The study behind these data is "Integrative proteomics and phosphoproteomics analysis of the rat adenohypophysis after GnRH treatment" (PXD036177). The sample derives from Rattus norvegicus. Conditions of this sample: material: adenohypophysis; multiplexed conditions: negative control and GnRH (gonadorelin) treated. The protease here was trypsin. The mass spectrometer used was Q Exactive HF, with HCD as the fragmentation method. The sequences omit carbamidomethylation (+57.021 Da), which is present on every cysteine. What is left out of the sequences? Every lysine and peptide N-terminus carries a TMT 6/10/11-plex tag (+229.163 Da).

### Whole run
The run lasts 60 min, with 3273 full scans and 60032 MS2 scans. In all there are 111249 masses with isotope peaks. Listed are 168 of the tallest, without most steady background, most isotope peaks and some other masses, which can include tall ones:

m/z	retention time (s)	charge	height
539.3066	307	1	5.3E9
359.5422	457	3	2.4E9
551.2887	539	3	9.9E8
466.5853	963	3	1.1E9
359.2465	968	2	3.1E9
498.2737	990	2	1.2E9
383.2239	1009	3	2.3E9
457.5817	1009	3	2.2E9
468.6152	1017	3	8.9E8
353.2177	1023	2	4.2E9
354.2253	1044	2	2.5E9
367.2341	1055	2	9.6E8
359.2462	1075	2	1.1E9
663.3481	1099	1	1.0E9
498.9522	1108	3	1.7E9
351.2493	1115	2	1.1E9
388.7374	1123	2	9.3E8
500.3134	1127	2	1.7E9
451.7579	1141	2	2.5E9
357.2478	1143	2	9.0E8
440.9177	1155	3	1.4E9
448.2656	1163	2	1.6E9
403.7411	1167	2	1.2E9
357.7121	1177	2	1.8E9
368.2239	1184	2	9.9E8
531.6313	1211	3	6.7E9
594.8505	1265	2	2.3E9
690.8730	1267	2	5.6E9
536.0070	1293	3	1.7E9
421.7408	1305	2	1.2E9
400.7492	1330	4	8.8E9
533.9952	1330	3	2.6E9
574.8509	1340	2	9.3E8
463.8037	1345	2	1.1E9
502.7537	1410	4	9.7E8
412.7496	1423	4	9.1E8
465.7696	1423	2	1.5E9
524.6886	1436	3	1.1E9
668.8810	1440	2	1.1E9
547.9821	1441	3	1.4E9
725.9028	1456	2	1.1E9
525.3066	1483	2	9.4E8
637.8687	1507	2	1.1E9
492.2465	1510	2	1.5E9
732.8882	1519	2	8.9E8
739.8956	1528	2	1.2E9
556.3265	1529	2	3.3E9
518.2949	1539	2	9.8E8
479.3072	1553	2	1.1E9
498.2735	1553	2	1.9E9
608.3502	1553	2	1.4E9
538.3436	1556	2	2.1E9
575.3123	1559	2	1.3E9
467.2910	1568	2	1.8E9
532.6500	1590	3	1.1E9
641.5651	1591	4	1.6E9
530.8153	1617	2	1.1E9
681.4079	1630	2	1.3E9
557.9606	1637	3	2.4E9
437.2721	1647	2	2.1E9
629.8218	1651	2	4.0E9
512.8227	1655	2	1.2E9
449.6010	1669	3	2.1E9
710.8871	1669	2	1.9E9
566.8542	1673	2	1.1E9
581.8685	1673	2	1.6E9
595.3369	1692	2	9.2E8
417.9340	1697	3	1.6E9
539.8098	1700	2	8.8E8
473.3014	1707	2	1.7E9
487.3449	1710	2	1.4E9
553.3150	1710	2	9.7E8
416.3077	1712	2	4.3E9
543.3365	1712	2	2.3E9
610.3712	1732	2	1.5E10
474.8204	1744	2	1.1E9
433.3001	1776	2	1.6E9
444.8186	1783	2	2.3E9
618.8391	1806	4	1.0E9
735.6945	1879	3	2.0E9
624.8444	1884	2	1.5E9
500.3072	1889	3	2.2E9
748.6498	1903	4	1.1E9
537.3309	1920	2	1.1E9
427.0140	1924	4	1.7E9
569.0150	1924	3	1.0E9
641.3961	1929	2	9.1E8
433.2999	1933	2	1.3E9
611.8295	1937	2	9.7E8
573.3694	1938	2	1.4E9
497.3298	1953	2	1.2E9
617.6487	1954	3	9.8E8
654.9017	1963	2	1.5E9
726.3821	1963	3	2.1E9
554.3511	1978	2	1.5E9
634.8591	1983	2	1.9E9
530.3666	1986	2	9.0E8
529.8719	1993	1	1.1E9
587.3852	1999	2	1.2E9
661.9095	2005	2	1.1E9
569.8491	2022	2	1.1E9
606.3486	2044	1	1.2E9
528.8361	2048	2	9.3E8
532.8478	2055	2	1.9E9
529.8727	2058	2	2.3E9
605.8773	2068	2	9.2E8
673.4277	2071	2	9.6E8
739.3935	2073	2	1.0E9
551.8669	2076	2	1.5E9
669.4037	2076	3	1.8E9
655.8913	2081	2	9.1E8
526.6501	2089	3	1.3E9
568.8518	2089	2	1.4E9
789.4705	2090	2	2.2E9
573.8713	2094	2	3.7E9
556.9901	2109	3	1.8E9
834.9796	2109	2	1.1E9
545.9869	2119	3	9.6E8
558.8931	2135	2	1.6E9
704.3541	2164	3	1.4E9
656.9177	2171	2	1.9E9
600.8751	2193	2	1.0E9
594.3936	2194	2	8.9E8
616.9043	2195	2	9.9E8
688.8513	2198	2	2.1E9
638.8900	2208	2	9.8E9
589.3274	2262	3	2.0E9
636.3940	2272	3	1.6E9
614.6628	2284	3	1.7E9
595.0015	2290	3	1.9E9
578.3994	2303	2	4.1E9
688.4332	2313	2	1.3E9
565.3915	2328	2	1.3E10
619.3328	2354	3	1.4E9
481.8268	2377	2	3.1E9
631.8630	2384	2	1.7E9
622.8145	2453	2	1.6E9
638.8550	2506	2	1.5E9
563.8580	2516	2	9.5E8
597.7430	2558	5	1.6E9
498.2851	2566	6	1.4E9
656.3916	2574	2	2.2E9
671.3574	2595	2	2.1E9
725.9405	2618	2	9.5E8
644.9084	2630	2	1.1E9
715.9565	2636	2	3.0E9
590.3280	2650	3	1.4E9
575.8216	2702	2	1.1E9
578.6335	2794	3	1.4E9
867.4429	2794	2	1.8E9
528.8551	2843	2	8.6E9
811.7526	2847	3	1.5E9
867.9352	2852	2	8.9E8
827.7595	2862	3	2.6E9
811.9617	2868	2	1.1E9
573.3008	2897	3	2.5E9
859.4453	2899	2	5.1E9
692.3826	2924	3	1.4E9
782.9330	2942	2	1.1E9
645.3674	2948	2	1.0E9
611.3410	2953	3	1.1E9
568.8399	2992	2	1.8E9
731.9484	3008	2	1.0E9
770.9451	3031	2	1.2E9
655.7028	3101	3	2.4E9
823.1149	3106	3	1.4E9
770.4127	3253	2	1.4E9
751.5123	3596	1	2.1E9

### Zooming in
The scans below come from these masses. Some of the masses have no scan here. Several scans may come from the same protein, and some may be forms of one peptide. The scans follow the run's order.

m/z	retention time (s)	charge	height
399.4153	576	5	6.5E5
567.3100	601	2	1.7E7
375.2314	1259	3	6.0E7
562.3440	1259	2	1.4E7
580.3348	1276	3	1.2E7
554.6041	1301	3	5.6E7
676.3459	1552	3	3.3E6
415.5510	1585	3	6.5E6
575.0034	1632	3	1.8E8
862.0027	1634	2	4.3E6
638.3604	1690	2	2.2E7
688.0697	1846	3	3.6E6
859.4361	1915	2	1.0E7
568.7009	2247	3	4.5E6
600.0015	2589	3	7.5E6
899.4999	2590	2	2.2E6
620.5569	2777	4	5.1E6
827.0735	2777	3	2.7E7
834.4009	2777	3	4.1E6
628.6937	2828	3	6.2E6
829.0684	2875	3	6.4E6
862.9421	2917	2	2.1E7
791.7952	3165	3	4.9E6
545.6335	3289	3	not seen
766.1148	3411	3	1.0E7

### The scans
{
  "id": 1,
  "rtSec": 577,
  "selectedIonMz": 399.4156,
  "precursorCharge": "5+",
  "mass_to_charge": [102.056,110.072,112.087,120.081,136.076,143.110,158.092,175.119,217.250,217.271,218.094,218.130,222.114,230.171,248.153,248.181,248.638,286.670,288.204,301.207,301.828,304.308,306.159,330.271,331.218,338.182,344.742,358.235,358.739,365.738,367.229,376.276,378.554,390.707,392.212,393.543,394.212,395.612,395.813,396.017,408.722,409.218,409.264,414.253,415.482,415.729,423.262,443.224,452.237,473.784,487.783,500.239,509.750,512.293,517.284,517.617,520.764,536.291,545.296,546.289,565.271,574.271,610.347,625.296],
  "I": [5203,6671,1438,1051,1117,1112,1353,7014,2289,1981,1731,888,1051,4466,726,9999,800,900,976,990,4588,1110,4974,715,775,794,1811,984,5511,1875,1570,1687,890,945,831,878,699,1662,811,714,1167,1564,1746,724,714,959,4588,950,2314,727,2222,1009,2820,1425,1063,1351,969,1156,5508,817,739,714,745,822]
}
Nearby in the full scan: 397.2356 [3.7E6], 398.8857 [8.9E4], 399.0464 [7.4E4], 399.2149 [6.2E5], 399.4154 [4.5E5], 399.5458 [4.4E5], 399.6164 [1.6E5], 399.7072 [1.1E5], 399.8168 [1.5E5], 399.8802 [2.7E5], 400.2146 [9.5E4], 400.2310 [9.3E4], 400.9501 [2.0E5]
Likeliest peptide: none found

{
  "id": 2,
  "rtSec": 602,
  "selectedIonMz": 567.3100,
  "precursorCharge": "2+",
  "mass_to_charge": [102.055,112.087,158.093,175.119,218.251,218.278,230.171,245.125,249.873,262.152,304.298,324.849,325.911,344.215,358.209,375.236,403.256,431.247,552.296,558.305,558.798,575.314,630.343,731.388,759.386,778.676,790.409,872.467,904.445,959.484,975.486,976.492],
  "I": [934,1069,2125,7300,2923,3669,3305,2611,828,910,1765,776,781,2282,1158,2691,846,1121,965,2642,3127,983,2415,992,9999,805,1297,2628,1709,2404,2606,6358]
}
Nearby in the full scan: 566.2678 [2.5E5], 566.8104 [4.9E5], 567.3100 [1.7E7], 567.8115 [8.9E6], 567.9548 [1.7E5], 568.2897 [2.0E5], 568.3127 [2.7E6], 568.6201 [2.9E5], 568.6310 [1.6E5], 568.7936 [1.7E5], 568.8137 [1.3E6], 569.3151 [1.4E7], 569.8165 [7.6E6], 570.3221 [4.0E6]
Likeliest peptide: NSQAEISR (99%)
Protein: Ribosomal protein S6 kinase (Rps6ka5, D3ZY17)
Matched peaks: 175.119 is y1 +R; 262.152 is y2 +S; 375.236 is y3 +I; 575.314 is y5 +AE; 790.409 is y7 +SQ; 344.215 is b1 +N; 431.247 is b2 +S; 630.343 is b4 +QA; 759.386 is b5 +E; 872.467 is b6 +I; 158.093 is y1-17; 245.125 is y2-17; 358.209 is y3-17; 403.256 is a2; 731.388 is a5; 558.305 is precursor-18(2+); 558.798 is precursor-17(2+); 102.055 is imm E; 112.087 is imm R-17; 230.171 is tag ion

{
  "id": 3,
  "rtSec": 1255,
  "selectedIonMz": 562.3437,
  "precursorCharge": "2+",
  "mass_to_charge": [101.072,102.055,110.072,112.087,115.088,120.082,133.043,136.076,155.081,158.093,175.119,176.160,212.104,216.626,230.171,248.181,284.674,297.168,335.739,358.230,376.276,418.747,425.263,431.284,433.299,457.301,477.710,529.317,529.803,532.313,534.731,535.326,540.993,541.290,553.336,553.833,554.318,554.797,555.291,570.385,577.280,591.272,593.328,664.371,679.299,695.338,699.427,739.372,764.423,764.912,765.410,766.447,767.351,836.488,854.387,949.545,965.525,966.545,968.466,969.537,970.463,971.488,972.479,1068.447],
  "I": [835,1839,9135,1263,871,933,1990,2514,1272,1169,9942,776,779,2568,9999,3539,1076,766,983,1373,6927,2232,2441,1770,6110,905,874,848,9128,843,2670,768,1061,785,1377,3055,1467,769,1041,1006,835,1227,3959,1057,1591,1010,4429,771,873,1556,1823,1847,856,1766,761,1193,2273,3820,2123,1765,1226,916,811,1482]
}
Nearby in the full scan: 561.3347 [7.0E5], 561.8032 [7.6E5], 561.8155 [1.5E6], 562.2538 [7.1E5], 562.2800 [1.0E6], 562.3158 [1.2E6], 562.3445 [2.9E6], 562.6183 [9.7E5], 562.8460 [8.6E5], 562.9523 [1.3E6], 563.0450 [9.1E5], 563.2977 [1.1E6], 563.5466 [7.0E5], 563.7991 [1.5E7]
Likeliest peptide: QVLEHIR (98%)
Protein: Ribosomal protein S6 kinase (Rps6ka5, D3ZY17)
Matched peaks: 175.119 is y1 +R; 425.263 is y3 +HI; 358.230 is b1 +Q; 457.301 is b2 +V; 570.385 is b3 +L; 699.427 is b4 +E; 836.488 is b5 +H; 418.747 is b5(2+); 158.093 is y1-17; 553.336 is precursor-18(2+); 553.833 is precursor-17(2+); 101.072 is imm Q; 102.055 is imm E; 110.072 is imm H; 112.087 is imm R-17; 230.171 is tag ion

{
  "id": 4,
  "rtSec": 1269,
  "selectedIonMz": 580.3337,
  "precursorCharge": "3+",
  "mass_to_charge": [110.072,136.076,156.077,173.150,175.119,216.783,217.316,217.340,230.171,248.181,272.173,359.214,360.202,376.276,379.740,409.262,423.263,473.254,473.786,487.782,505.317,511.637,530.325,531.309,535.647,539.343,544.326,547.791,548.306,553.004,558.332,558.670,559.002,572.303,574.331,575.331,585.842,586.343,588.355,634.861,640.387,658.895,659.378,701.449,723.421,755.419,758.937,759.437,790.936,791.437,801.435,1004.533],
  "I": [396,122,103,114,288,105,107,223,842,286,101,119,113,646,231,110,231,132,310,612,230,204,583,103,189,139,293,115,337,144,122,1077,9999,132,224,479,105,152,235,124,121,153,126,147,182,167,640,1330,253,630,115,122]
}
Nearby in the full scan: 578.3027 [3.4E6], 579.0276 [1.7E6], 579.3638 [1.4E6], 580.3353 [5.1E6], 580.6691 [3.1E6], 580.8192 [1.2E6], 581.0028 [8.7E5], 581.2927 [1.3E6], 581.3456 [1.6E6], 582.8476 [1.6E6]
Likeliest peptide: EKEELM(+15.99)EK (90%)
Protein: Moesin (Msn, O35763)
Matched peaks: 376.276 is y1 +K; 505.317 is y2 +E; 359.214 is b1 +E; 423.263 is b3(2+) +KE; 487.782 is b4(2+) +E; 544.326 is b5(2+) +L; 588.355 is y3-64; 559.002 is precursor-64(3+); 574.331 is precursor-18(3+); 230.171 is tag ion

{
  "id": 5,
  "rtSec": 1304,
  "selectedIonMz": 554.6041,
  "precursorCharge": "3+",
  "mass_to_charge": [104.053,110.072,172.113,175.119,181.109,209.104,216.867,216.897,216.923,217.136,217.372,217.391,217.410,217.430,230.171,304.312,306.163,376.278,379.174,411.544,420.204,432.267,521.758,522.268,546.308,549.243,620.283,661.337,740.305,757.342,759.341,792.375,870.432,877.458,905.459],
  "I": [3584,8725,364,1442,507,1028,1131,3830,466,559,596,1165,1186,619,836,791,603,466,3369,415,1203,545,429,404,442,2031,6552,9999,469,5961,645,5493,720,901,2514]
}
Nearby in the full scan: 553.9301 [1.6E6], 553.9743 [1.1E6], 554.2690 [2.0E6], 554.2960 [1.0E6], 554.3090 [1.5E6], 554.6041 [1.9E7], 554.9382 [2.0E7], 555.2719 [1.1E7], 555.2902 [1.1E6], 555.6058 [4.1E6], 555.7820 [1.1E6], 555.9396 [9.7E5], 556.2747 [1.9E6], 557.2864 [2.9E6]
Likeliest peptide: TTNDMIHAENMR (99%)
Protein: Moesin (Msn, O35763)
Matched peaks: 175.119 is y1 +R; 306.163 is y2 +M; 420.204 is y3 +N; 549.243 is y4 +E; 620.283 is y5 +A; 757.342 is y6 +H; 379.174 is y6(2+); 870.432 is y7 +I; 432.267 is b2 +TT; 546.308 is b3 +N; 661.337 is b4 +D; 792.375 is b5 +M; 905.459 is b6 +I; 521.758 is b7(2+) +H; 181.109 is HA-28 internal; 209.104 is HA internal; 104.053 is imm M; 110.072 is imm H; 230.171 is tag ion

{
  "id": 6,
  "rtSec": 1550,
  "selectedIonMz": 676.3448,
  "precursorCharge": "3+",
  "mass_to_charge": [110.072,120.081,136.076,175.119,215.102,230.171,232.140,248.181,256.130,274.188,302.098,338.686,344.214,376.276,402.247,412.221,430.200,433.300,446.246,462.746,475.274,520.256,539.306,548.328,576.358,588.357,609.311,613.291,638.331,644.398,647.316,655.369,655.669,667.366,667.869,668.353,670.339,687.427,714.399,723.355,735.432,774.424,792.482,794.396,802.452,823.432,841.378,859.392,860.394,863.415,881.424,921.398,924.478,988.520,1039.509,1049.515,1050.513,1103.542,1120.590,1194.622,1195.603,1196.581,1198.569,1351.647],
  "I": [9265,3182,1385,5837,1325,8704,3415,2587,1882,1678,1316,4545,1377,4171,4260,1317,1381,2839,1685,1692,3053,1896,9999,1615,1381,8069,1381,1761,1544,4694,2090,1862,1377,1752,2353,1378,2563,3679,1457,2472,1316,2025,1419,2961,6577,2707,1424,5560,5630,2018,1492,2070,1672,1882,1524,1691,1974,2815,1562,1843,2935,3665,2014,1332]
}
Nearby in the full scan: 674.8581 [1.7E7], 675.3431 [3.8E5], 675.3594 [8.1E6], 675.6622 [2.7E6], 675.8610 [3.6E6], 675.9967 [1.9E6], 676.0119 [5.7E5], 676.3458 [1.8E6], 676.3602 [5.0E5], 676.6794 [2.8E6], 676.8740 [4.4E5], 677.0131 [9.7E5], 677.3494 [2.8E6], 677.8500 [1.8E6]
Likeliest peptide: GTSLVDADDTFHHQVR (99%)
Protein: Emerin (Emd, Q63190)
Matched peaks: 175.119 is y1 +R; 274.188 is y2 +V; 402.247 is y3 +Q; 539.306 is y4 +H; 338.686 is y5(2+) +H; 823.432 is y6 +F; 412.221 is y6(2+); 924.478 is y7 +T; 462.746 is y7(2+); 1039.509 is y8 +D; 520.256 is y8(2+); 613.291 is y10(2+) +AD; 475.274 is b3 +GTS; 588.357 is b4 +L; 687.427 is b5 +V; 802.452 is b6 +D; 988.520 is b8 +AD; 1103.542 is b9 +D; 670.339 is precursor-18(3+); 215.102 is VD internal; 302.098 is DAD internal; 110.072 is imm H; 120.081 is imm F; 230.171 is tag ion

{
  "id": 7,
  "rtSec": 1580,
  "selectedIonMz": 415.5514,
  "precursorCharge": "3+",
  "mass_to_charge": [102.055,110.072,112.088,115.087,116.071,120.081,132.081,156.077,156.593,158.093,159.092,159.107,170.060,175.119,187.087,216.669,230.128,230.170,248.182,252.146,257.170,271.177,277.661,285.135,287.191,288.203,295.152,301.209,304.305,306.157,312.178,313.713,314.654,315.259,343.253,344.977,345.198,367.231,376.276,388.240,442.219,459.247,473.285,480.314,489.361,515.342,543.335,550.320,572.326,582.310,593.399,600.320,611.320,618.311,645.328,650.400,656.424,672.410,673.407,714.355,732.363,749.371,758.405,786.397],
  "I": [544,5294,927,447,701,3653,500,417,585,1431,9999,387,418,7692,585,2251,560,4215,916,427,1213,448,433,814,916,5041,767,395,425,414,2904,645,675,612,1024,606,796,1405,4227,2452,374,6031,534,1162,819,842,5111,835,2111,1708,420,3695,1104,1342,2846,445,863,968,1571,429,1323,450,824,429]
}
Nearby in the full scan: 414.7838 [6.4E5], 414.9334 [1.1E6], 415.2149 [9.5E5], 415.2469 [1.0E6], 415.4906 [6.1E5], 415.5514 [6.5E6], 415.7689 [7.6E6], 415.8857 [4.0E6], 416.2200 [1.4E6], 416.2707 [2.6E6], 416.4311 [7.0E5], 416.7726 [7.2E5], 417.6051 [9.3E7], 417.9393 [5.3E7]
Likeliest peptide: GEPSWFHR (99%)
Protein: Transgelin-3 (Tagln3, P37805)
Matched peaks: 175.119 is y1 +R; 312.178 is y2 +H; 156.593 is y2(2+); 459.247 is y3 +F; 230.128 is y3(2+); 645.328 is y4 +W; 732.363 is y5 +S; 287.191 is b1 +G; 600.320 is b4 +EPS; 786.397 is b5 +W; 158.093 is y1-17; 295.152 is y2-17; 442.219 is y3-17; 314.654 is y4-17(2+); 714.355 is y5-18; 582.310 is b4-18; 388.240 is a2; 572.326 is a4; 758.405 is a5; 285.135 is FH internal; 102.055 is imm E; 110.072 is imm H; 112.088 is imm R-17; 120.081 is imm F; 159.092 is imm W; 230.170 is tag ion

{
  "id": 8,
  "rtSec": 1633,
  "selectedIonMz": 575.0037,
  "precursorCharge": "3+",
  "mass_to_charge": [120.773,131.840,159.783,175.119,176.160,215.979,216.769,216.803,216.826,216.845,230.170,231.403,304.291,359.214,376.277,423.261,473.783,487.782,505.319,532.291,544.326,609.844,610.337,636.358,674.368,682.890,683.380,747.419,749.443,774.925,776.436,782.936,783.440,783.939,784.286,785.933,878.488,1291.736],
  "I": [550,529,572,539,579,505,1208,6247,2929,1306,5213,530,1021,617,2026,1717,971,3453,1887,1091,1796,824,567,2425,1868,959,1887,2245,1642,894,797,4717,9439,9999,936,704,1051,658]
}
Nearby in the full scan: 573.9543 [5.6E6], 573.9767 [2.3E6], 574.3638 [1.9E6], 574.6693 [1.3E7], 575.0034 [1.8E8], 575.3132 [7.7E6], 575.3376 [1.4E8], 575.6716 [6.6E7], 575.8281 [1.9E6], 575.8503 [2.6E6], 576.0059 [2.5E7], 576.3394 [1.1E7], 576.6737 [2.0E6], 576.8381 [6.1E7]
Compared with scan 4, this peptide measures about 15.99 Da lighter. The peaks in common include scan 4's b1, b3(2+), b4(2+), b5(2+), y1 and y2.
Likeliest peptide: EKEELMEK (99%)
Protein: Moesin (Msn, O35763)
Matched peaks: 376.277 is y1 +K; 505.319 is y2 +E; 636.358 is y3 +M; 749.443 is y4 +L; 878.488 is y5 +E; 682.890 is y7(2+) +KE; 359.214 is b1 +E; 423.261 is b3(2+) +KE; 487.782 is b4(2+) +E; 544.326 is b5(2+) +L; 609.844 is b6(2+) +M; 674.368 is b7(2+) +E; 230.170 is tag ion

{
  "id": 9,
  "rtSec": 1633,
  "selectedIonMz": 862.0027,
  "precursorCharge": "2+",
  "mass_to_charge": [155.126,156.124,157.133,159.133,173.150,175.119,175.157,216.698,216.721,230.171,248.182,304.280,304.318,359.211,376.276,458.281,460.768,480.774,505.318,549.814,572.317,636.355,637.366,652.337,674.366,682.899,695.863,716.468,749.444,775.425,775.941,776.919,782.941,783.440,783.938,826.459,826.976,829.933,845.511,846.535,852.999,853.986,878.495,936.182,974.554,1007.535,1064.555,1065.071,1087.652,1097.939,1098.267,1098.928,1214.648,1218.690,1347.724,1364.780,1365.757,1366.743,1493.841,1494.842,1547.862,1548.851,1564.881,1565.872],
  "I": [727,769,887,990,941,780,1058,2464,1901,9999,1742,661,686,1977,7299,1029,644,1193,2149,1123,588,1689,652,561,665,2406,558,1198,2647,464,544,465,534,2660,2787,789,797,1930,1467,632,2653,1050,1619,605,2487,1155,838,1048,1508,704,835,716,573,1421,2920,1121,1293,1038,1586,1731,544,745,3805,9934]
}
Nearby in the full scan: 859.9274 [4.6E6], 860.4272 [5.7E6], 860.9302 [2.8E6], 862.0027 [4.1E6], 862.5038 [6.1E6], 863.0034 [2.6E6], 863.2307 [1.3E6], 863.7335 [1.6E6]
Same neutral mass as scan 8, at another charge and at about the same time. Recurring here: scan 8's b1, b7(2+), y1, y2, y3, y4, y5 and y7(2+).
Likeliest peptide: EKEELMEK (99%)
Protein: Moesin (Msn, O35763)
Matched peaks: 376.276 is y1 +K; 505.318 is y2 +E; 636.355 is y3 +M; 749.444 is y4 +L; 878.495 is y5 +E; 1007.535 is y6 +E; 1364.780 is y7 +K; 682.899 is y7(2+); 359.211 is b1 +E; 716.468 is b2 +K; 845.511 is b3 +E; 974.554 is b4 +E; 1087.652 is b5 +L; 1218.690 is b6 +M; 1347.724 is b7 +E; 674.366 is b7(2+); 852.999 is precursor-18(2+); 230.171 is tag ion

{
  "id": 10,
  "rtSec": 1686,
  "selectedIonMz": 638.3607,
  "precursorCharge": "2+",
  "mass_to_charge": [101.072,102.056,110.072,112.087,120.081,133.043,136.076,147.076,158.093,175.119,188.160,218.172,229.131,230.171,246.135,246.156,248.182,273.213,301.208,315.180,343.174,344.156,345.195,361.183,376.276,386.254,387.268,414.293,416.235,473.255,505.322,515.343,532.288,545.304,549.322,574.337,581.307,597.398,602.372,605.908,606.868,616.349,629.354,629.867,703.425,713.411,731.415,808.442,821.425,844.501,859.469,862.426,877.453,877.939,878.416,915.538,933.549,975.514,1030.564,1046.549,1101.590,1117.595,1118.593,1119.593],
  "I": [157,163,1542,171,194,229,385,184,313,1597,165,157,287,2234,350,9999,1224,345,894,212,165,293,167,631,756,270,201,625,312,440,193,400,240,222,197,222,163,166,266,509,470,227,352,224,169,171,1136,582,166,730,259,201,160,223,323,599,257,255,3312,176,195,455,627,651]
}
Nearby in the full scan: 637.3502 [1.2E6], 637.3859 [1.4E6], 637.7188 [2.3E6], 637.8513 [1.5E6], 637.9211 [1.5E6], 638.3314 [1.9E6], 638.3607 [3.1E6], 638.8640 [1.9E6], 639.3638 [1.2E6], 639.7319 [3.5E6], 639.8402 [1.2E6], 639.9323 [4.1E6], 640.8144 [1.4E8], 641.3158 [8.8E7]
Likeliest peptide: ALTSELAN(+0.98)AR (99%)
Protein: Moesin (Msn, O35763)
Matched peaks: 175.119 is y1 +R; 246.156 is y2 +A; 361.183 is y3 +N(+0.98); 545.304 is y5 +LA; 862.426 is y8 +TSE; 975.514 is y9 +L; 301.208 is b1 +A; 414.293 is b2 +L; 515.343 is b3 +T; 602.372 is b4 +S; 731.415 is b5 +E; 844.501 is b6 +L; 915.538 is b7 +A; 1030.564 is b8 +N(+0.98); 1101.590 is b9 +A; 158.093 is y1-17; 229.131 is y2-17; 343.174 is y3-18; 344.156 is y3-17; 713.411 is b5-18; 273.213 is a1; 703.425 is a5; 629.354 is precursor-18(2+); 102.056 is imm E; 112.087 is imm R-17; 230.171 is tag ion

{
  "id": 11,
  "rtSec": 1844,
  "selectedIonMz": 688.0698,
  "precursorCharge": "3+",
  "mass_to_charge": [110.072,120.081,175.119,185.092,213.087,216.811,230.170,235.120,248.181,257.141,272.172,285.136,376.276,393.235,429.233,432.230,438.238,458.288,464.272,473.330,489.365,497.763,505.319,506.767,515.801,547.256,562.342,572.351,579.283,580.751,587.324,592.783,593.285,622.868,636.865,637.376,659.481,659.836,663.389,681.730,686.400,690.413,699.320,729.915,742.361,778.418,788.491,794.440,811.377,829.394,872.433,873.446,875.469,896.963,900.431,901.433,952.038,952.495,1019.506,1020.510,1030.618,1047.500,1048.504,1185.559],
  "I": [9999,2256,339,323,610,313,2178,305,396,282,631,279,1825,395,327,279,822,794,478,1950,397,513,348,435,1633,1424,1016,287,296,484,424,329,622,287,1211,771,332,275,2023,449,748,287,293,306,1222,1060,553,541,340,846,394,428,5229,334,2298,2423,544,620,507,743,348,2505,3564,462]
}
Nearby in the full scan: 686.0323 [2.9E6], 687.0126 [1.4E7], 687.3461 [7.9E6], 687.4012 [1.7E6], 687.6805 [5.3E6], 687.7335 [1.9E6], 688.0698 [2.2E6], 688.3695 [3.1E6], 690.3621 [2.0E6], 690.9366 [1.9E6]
Likeliest peptide: NKVDDLEVSEPK selected as M+2 (99%)
Protein: protein acetyllysine N-acetyltransferase (Sirt1, A0A8I6AMW7)
Matched peaks: 376.276 is y1 +K; 473.330 is y2 +P; 458.288 is b4(2+); 515.801 is b5(2+) +D; 636.865 is b7(2+) +LE; 686.400 is b8(2+) +V; 729.915 is b9(2+) +S; 794.440 is b10(2+) +E; 681.730 is precursor-17(3+); 230.170 is tag ion

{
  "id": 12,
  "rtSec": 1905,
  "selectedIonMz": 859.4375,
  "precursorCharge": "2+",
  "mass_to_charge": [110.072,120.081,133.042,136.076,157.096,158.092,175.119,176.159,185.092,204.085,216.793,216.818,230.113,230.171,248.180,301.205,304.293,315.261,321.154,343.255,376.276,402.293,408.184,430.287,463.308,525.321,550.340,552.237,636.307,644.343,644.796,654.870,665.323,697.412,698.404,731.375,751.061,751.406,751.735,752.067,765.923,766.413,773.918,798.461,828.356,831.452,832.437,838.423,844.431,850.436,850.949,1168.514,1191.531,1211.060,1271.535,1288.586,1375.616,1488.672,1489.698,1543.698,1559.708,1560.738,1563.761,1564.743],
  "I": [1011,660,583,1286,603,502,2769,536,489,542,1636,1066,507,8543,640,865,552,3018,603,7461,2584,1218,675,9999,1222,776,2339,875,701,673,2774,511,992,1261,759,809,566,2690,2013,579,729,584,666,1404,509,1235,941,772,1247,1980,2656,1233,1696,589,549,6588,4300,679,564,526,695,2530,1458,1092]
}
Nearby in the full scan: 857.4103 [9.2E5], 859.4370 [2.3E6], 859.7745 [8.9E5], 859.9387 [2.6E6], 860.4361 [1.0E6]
Likeliest peptide: LSPPSSSSSSFSYR (90%)
Protein: Emerin (Emd, Q63190)
Matched peaks: 175.119 is y1 +R; 1191.531 is y11; 1288.586 is y12 +P; 644.796 is y12(2+); 1375.616 is y13 +S; 343.255 is b1 +L; 430.287 is b2 +S; 798.461 is b6; 158.092 is y1-17; 321.154 is y2-17; 408.184 is y3-17; 315.261 is a1; 402.293 is a2; 850.436 is precursor-18(2+); 157.096 is SP-28 internal; 185.092 is SP internal; 120.081 is imm F; 136.076 is imm Y; 230.171 is tag ion

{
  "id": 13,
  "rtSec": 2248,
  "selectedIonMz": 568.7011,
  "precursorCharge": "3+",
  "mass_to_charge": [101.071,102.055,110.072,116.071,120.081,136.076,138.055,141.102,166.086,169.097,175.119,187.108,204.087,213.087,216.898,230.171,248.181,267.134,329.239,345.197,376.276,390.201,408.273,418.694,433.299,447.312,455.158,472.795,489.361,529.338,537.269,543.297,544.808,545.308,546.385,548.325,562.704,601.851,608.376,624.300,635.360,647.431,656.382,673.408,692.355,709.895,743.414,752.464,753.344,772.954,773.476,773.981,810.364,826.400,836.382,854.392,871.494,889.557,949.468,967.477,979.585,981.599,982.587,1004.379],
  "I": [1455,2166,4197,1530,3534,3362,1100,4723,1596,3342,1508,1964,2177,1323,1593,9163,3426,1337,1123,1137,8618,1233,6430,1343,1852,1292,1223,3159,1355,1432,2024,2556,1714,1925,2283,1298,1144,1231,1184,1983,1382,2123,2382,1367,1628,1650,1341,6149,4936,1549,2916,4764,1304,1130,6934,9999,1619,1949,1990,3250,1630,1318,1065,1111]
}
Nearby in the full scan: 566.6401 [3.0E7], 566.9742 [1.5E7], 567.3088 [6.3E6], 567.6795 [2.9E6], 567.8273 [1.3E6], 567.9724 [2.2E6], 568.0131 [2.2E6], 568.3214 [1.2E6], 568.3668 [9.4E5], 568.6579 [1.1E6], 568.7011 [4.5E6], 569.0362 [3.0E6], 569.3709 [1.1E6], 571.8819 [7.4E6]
Likeliest peptide: KIN(+0.98)ELTGIK (98%)
Protein: 26S proteasome regulatory subunit 7 (Psmc2, Q63347)
Matched peaks: 376.276 is y1 +K; 489.361 is y2 +I; 546.385 is y3 +G; 647.431 is y4 +T; 889.557 is y6 +EL; 408.273 is b3(2+) +KIN(+0.98); 472.795 is b4(2+) +E; 529.338 is b5(2+) +L; 608.376 is b7(2+) +TG; 562.704 is precursor-18(3+); 102.055 is imm E; 230.171 is tag ion

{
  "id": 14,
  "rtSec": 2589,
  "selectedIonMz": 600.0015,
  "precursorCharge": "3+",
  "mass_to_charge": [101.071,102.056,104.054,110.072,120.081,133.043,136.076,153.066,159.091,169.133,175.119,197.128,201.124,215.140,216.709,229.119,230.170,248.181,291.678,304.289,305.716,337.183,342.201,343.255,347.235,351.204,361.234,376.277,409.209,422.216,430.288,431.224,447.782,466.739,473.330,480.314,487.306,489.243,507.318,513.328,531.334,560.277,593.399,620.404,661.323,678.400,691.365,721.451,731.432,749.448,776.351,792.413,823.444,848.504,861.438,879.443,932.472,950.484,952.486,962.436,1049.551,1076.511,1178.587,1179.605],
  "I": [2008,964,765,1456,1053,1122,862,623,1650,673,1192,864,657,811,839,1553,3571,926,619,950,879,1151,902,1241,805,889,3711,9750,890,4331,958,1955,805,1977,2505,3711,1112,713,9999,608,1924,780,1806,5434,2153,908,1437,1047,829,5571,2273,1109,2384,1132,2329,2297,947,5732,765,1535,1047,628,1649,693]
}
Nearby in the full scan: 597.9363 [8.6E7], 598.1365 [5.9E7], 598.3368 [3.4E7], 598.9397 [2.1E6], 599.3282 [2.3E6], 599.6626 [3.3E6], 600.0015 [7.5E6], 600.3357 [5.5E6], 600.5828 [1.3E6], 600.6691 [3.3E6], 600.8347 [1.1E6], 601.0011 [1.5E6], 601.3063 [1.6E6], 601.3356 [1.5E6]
Likeliest peptide: SLTCTSAVEIMK (98%)
Protein: Ribosomal protein S6 kinase (Rps6ka5, D3ZY17)
Matched peaks: 376.277 is y1 +K; 507.318 is y2 +M; 620.404 is y3 +I; 749.448 is y4 +E; 848.504 is y5 +V; 430.288 is b2 +SL; 531.334 is b3 +T; 691.365 is b4 +C; 792.413 is b5 +T; 879.443 is b6 +S; 950.484 is b7 +A; 1049.551 is b8 +V; 1178.587 is b9 +E; 731.432 is y4-18; 513.328 is b3-18; 861.438 is b6-18; 932.472 is b7-18; 197.128 is LT-18 internal; 201.124 is VE-28 internal; 215.140 is LT internal; 229.119 is VE internal; 342.201 is VEI internal; 102.056 is imm E; 104.054 is imm M; 133.043 is imm C(cam); 230.170 is tag ion

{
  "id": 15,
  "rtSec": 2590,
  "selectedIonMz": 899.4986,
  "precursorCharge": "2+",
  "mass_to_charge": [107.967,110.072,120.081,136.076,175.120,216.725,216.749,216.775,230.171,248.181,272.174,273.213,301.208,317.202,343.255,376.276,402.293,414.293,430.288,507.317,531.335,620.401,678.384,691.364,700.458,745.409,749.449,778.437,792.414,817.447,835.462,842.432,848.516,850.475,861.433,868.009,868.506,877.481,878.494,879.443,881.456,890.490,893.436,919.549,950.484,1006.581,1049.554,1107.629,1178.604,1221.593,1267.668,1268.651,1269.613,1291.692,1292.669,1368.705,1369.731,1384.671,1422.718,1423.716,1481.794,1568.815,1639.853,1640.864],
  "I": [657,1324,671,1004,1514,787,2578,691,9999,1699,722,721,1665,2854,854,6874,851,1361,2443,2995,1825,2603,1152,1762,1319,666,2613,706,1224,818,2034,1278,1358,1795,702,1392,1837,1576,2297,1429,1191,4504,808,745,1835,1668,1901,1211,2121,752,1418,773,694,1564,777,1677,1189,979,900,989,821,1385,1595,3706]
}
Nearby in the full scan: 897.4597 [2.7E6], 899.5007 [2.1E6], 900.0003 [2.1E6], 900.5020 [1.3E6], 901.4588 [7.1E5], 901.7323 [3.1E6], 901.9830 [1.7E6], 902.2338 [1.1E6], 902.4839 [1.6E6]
Same neutral mass as scan 14, in a different charge state and at about the same time. Shared peaks include scan 14's b7, b8, b9, y1, y2, y3, y4 and y5.
Likeliest peptide: SLTCTSAVEIMK (99%)
Protein: Ribosomal protein S6 kinase (Rps6ka5, D3ZY17)
Matched peaks: 376.276 is y1 +K; 507.317 is y2 +M; 620.401 is y3 +I; 749.449 is y4 +E; 848.516 is y5 +V; 919.549 is y6 +A; 1006.581 is y7 +S; 1107.629 is y8 +T; 1267.668 is y9 +C; 1368.705 is y10 +T; 1481.794 is y11 +L; 317.202 is b1 +S; 430.288 is b2 +L; 531.335 is b3 +T; 691.364 is b4 +C; 792.414 is b5 +T; 879.443 is b6 +S; 950.484 is b7 +A; 1049.554 is b8 +V; 1178.604 is b9 +E; 1291.692 is b10 +I; 1422.718 is b11 +M; 861.433 is b6-18; 402.293 is a2; 890.490 is precursor-18(2+); 230.171 is tag ion; 1423.716 is b11 13C

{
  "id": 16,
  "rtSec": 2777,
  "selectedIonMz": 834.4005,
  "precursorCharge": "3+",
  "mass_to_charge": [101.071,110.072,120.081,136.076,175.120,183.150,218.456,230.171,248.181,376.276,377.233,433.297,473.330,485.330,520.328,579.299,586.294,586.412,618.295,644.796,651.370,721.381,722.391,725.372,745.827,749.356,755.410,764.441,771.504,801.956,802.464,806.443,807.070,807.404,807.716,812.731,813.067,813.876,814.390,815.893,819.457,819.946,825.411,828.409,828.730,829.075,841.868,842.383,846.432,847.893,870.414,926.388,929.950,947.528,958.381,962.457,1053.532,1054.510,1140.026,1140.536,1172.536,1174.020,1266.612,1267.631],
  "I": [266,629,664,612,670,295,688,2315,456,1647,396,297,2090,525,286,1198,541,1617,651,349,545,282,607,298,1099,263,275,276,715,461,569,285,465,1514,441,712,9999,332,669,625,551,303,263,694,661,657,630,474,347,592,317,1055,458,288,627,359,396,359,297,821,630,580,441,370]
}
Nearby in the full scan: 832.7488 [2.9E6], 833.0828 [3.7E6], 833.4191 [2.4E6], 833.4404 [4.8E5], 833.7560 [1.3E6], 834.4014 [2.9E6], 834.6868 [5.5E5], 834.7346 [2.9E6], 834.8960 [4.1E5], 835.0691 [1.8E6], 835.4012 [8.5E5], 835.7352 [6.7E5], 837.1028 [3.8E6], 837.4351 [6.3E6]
Likeliest peptide: FSDLDSASVDSDM(+15.99)YDLPK, carrying a sodium ion in place of a proton (+21.982 Da) at an undetermined site (40%)
Protein: Emerin (Emd, Q63190), if the peptide is right
Matched peaks: 376.276 is y1 +K; 473.330 is y2 +P; 586.412 is y3 +L; 618.295 is y8(2+); 847.893 is y13(2+); 377.233 is b1 +F; 579.299 is b3 +SD; 807.404 is b5 +LD; 1266.612 is b10; 586.294 is y8-64(2+); 815.893 is y13-64(2+); 813.067 is precursor-64(3+); 828.730 is precursor-17(3+); 120.081 is imm F; 136.076 is imm Y; 230.171 is tag ion

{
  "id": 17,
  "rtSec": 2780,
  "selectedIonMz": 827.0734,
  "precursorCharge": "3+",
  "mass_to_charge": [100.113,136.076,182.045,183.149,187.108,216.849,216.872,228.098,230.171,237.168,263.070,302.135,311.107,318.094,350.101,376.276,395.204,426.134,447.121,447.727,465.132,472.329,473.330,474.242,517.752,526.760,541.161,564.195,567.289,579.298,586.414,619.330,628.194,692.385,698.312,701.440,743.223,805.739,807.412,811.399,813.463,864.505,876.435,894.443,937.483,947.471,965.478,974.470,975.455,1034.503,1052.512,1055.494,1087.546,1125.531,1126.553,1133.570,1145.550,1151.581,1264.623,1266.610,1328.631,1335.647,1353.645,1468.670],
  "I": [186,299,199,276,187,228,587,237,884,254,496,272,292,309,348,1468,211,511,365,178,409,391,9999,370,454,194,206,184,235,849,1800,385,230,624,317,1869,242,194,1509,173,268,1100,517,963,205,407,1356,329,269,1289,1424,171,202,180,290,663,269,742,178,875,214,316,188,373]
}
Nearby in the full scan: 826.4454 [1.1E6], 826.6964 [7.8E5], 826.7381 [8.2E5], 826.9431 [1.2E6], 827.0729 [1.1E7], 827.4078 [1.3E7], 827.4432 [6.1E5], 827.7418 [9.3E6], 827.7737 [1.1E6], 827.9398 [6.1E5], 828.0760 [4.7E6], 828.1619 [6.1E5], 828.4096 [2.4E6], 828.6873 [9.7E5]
Likeliest peptide: FSDLDSASVDSDM(+15.99)YDLPK (99%)
Protein: Emerin (Emd, Q63190)
Matched peaks: 376.276 is y1 +K; 473.330 is y2 +P; 237.168 is y2(2+); 586.414 is y3 +L; 701.440 is y4 +D; 864.505 is y5 +Y; 1328.631 is y9; 579.298 is b3 +FSD; 692.385 is b4 +L; 807.412 is b5 +D; 894.443 is b6 +S; 965.478 is b7 +A; 1052.512 is b8 +S; 1151.581 is b9 +V; 1266.610 is b10 +D; 1353.645 is b11 +S; 1468.670 is b12 +D; 1264.623 is y9-64; 876.435 is b6-18; 947.471 is b7-18; 1034.503 is b8-18; 1133.570 is b9-18; 937.483 is a7; 805.739 is precursor-64(3+); 187.108 is SV internal; 263.070 is DM(+15.99) internal; 302.135 is SVD internal; 311.107 is M(+15.99)Y internal; 318.094 is DSD internal; 350.101 is SDM(+15.99) internal; 426.134 is DM(+15.99)Y internal; 465.132 is DSDM(+15.99) internal; 541.161 is DM(+15.99)YD internal; 136.076 is imm Y; 230.171 is tag ion

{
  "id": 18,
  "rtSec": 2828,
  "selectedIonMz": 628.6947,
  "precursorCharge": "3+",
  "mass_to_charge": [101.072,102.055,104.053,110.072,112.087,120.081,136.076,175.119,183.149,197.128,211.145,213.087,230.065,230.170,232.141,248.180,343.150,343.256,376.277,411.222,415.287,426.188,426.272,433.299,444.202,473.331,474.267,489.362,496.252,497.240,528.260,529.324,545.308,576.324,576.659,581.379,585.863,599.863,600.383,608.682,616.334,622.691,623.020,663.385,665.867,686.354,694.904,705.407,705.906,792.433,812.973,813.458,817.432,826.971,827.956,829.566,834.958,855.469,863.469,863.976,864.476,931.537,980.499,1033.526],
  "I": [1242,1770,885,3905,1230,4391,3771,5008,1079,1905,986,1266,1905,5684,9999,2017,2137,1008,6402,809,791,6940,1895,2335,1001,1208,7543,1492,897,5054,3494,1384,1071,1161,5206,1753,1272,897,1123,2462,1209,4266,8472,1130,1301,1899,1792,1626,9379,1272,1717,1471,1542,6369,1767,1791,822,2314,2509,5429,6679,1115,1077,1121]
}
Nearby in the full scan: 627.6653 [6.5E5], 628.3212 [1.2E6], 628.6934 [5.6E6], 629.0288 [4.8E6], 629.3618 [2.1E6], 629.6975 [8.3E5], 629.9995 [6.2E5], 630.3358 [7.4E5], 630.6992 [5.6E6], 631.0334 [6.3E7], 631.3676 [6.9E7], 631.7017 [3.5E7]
Likeliest peptide: unidentified

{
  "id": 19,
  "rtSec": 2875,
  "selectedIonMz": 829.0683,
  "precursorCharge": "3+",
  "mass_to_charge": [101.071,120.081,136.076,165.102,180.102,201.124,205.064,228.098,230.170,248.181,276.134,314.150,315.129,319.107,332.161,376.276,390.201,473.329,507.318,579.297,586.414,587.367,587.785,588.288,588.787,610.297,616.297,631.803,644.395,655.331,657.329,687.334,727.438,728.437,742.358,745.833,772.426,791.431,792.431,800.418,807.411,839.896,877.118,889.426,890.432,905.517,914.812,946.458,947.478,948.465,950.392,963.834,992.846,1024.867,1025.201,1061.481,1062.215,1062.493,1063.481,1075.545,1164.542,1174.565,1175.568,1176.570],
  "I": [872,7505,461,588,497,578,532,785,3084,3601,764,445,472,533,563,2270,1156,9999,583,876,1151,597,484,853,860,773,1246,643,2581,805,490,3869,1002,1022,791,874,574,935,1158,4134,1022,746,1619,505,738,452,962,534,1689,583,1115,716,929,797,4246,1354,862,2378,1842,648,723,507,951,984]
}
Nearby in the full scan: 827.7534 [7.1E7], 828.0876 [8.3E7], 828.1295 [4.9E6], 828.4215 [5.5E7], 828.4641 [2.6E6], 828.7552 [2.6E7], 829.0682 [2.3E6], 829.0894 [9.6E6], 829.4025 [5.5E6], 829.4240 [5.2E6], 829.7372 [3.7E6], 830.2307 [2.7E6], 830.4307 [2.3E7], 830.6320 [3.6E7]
Likeliest peptide: FSDLDSASVDSDMYDLPK with a sodium ion in place of a proton (+21.982 Da) (unlocalised) (40%)
Protein: Emerin (Emd, Q63190), if the peptide is right
Matched peaks: 376.276 is y1 +K; 473.329 is y2 +P; 586.414 is y3 +L; 610.297 is y8(2+); 839.896 is y13(2+); 579.297 is b3 +FSD; 807.411 is b5 +LD; 120.081 is imm F; 136.076 is imm Y; 230.170 is tag ion

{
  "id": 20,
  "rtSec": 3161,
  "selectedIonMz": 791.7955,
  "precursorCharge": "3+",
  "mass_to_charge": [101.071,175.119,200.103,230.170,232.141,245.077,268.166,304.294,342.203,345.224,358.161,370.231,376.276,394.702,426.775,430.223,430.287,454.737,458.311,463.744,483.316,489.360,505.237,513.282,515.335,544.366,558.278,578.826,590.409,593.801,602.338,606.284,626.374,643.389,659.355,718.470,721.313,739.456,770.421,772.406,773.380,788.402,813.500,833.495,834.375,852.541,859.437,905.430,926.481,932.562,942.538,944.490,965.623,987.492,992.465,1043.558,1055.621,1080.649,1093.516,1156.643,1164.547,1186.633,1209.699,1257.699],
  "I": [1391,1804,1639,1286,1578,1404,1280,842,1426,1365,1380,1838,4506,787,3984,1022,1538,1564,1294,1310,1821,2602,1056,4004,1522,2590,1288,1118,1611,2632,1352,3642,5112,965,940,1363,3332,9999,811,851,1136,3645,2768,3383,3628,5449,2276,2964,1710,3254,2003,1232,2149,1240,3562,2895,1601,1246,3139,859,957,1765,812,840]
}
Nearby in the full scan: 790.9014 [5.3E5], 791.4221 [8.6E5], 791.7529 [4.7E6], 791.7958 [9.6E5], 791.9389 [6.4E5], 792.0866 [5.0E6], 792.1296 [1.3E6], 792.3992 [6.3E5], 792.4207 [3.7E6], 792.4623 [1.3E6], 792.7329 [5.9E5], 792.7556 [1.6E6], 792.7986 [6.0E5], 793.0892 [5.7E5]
Likeliest peptide: TVPQDSSVIATLVDQTIK (99%)
Protein: protein acetyllysine N-acetyltransferase (Sirt1, A0A8I6AMW7)
Matched peaks: 376.276 is y1 +K; 489.360 is y2 +I; 590.409 is y3 +T; 718.470 is y4 +Q; 833.495 is y5 +D; 932.562 is y6 +V; 430.287 is b2 +TV; 770.421 is b5 +PQD; 944.490 is b7 +SS; 1043.558 is b8 +V; 1156.643 is b9 +I; 926.481 is b7-18; 101.071 is imm Q; 230.170 is tag ion
Apparently also in the isolation window: APDIILLDEATSALDTSNER, 3+, precursor 791.75. Ions: 175.119 is y1; 505.237 is y4; 606.284 is y5; 626.374 is b4; 721.313 is y6; 739.456 is b5; 852.541 is b6; 905.430 is y8; 965.623 is b7; 992.465 is y9; 1080.649 is b8; 1093.516 is y10; 1164.547 is y11; 1209.699 is b9

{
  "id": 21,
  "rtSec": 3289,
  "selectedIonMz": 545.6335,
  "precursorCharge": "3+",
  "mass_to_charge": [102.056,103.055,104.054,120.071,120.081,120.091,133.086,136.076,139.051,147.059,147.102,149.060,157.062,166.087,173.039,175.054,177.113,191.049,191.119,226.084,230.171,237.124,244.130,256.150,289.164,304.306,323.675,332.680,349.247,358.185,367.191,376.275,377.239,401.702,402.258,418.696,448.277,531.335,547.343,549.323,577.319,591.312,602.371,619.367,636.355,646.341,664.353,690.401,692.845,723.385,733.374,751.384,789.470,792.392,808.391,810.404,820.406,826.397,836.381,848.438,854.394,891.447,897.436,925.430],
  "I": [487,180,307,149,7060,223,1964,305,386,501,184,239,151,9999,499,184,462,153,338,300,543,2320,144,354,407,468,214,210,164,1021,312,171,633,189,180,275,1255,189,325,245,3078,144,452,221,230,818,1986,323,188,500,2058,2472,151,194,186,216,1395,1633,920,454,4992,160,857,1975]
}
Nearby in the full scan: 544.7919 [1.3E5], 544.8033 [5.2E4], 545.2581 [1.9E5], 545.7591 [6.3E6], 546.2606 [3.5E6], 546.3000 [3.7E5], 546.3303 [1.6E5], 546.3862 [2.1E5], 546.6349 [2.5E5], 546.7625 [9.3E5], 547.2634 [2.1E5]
Likeliest peptide: no peptide assigned

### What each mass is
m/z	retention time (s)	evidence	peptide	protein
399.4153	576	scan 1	no label	-
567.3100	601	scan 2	NSQAEISR	Rps6ka5
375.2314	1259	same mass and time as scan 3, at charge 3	QVLEHIR	Rps6ka5
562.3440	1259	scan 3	QVLEHIR	Rps6ka5
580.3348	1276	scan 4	EKEELM(+15.99)EK	Msn
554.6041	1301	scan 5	TTNDMIHAENMR	Msn
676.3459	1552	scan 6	GTSLVDADDTFHHQVR	Emd
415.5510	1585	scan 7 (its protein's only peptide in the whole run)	GEPSWFHR	Tagln3 (rests on one peptide)
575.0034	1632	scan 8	EKEELMEK	Msn
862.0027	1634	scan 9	EKEELMEK	Msn
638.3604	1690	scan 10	ALTSELAN(+0.98)AR	Msn
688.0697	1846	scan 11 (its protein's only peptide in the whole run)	NKVDDLEVSEPK selected as M+2	Sirt1 (rests on one peptide)
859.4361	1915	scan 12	LSPPSSSSSSFSYR	Emd
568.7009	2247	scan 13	KIN(+0.98)ELTGIK	Psmc2
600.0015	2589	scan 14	SLTCTSAVEIMK	Rps6ka5
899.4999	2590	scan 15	SLTCTSAVEIMK	Rps6ka5
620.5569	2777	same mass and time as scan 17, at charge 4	FSDLDSASVDSDM(+15.99)YDLPK	Emd
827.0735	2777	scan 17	FSDLDSASVDSDM(+15.99)YDLPK	Emd
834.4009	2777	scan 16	FSDLDSASVDSDM(+15.99)YDLPK + a sodium ion in place of a proton (+21.982 Da) (site open) (only a guess)	Emd, if the peptide is right
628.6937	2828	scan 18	no label	-
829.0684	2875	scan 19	FSDLDSASVDSDMYDLPK + a sodium ion in place of a proton (+21.982 Da) (site open) (only a guess)	Emd, if the peptide is right
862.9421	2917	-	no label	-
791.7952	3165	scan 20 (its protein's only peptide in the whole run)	TVPQDSSVIATLVDQTIK	Sirt1 (rests on one peptide)
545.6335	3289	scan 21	no label	-
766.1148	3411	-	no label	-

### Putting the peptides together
- Scans 2, 3, 14 and 15: 3 peptides of Ribosomal protein S6 kinase (Rps6ka5, D3ZY17). These scans cover residues 131-137, 290-297 and 656-667 of its 827 residues.
- Scans 4, 5, 8, 9 and 10: 3 peptides of Moesin (Msn, O35763). These scans cover residues 343-350, 524-533 and 539-550 of its 577 residues.
- Scans 6, 12 and 17: 3 peptides of Emerin (Emd, Q63190). These scans cover residues 48-79 and 122-137 of its 260 residues. Scans 16 and 19 may belong here too.
- Scans 11 and 20: 2 peptides of protein acetyllysine N-acetyltransferase (Sirt1, A0A8I6AMW7). These scans cover residues 499-528 of its 702 residues.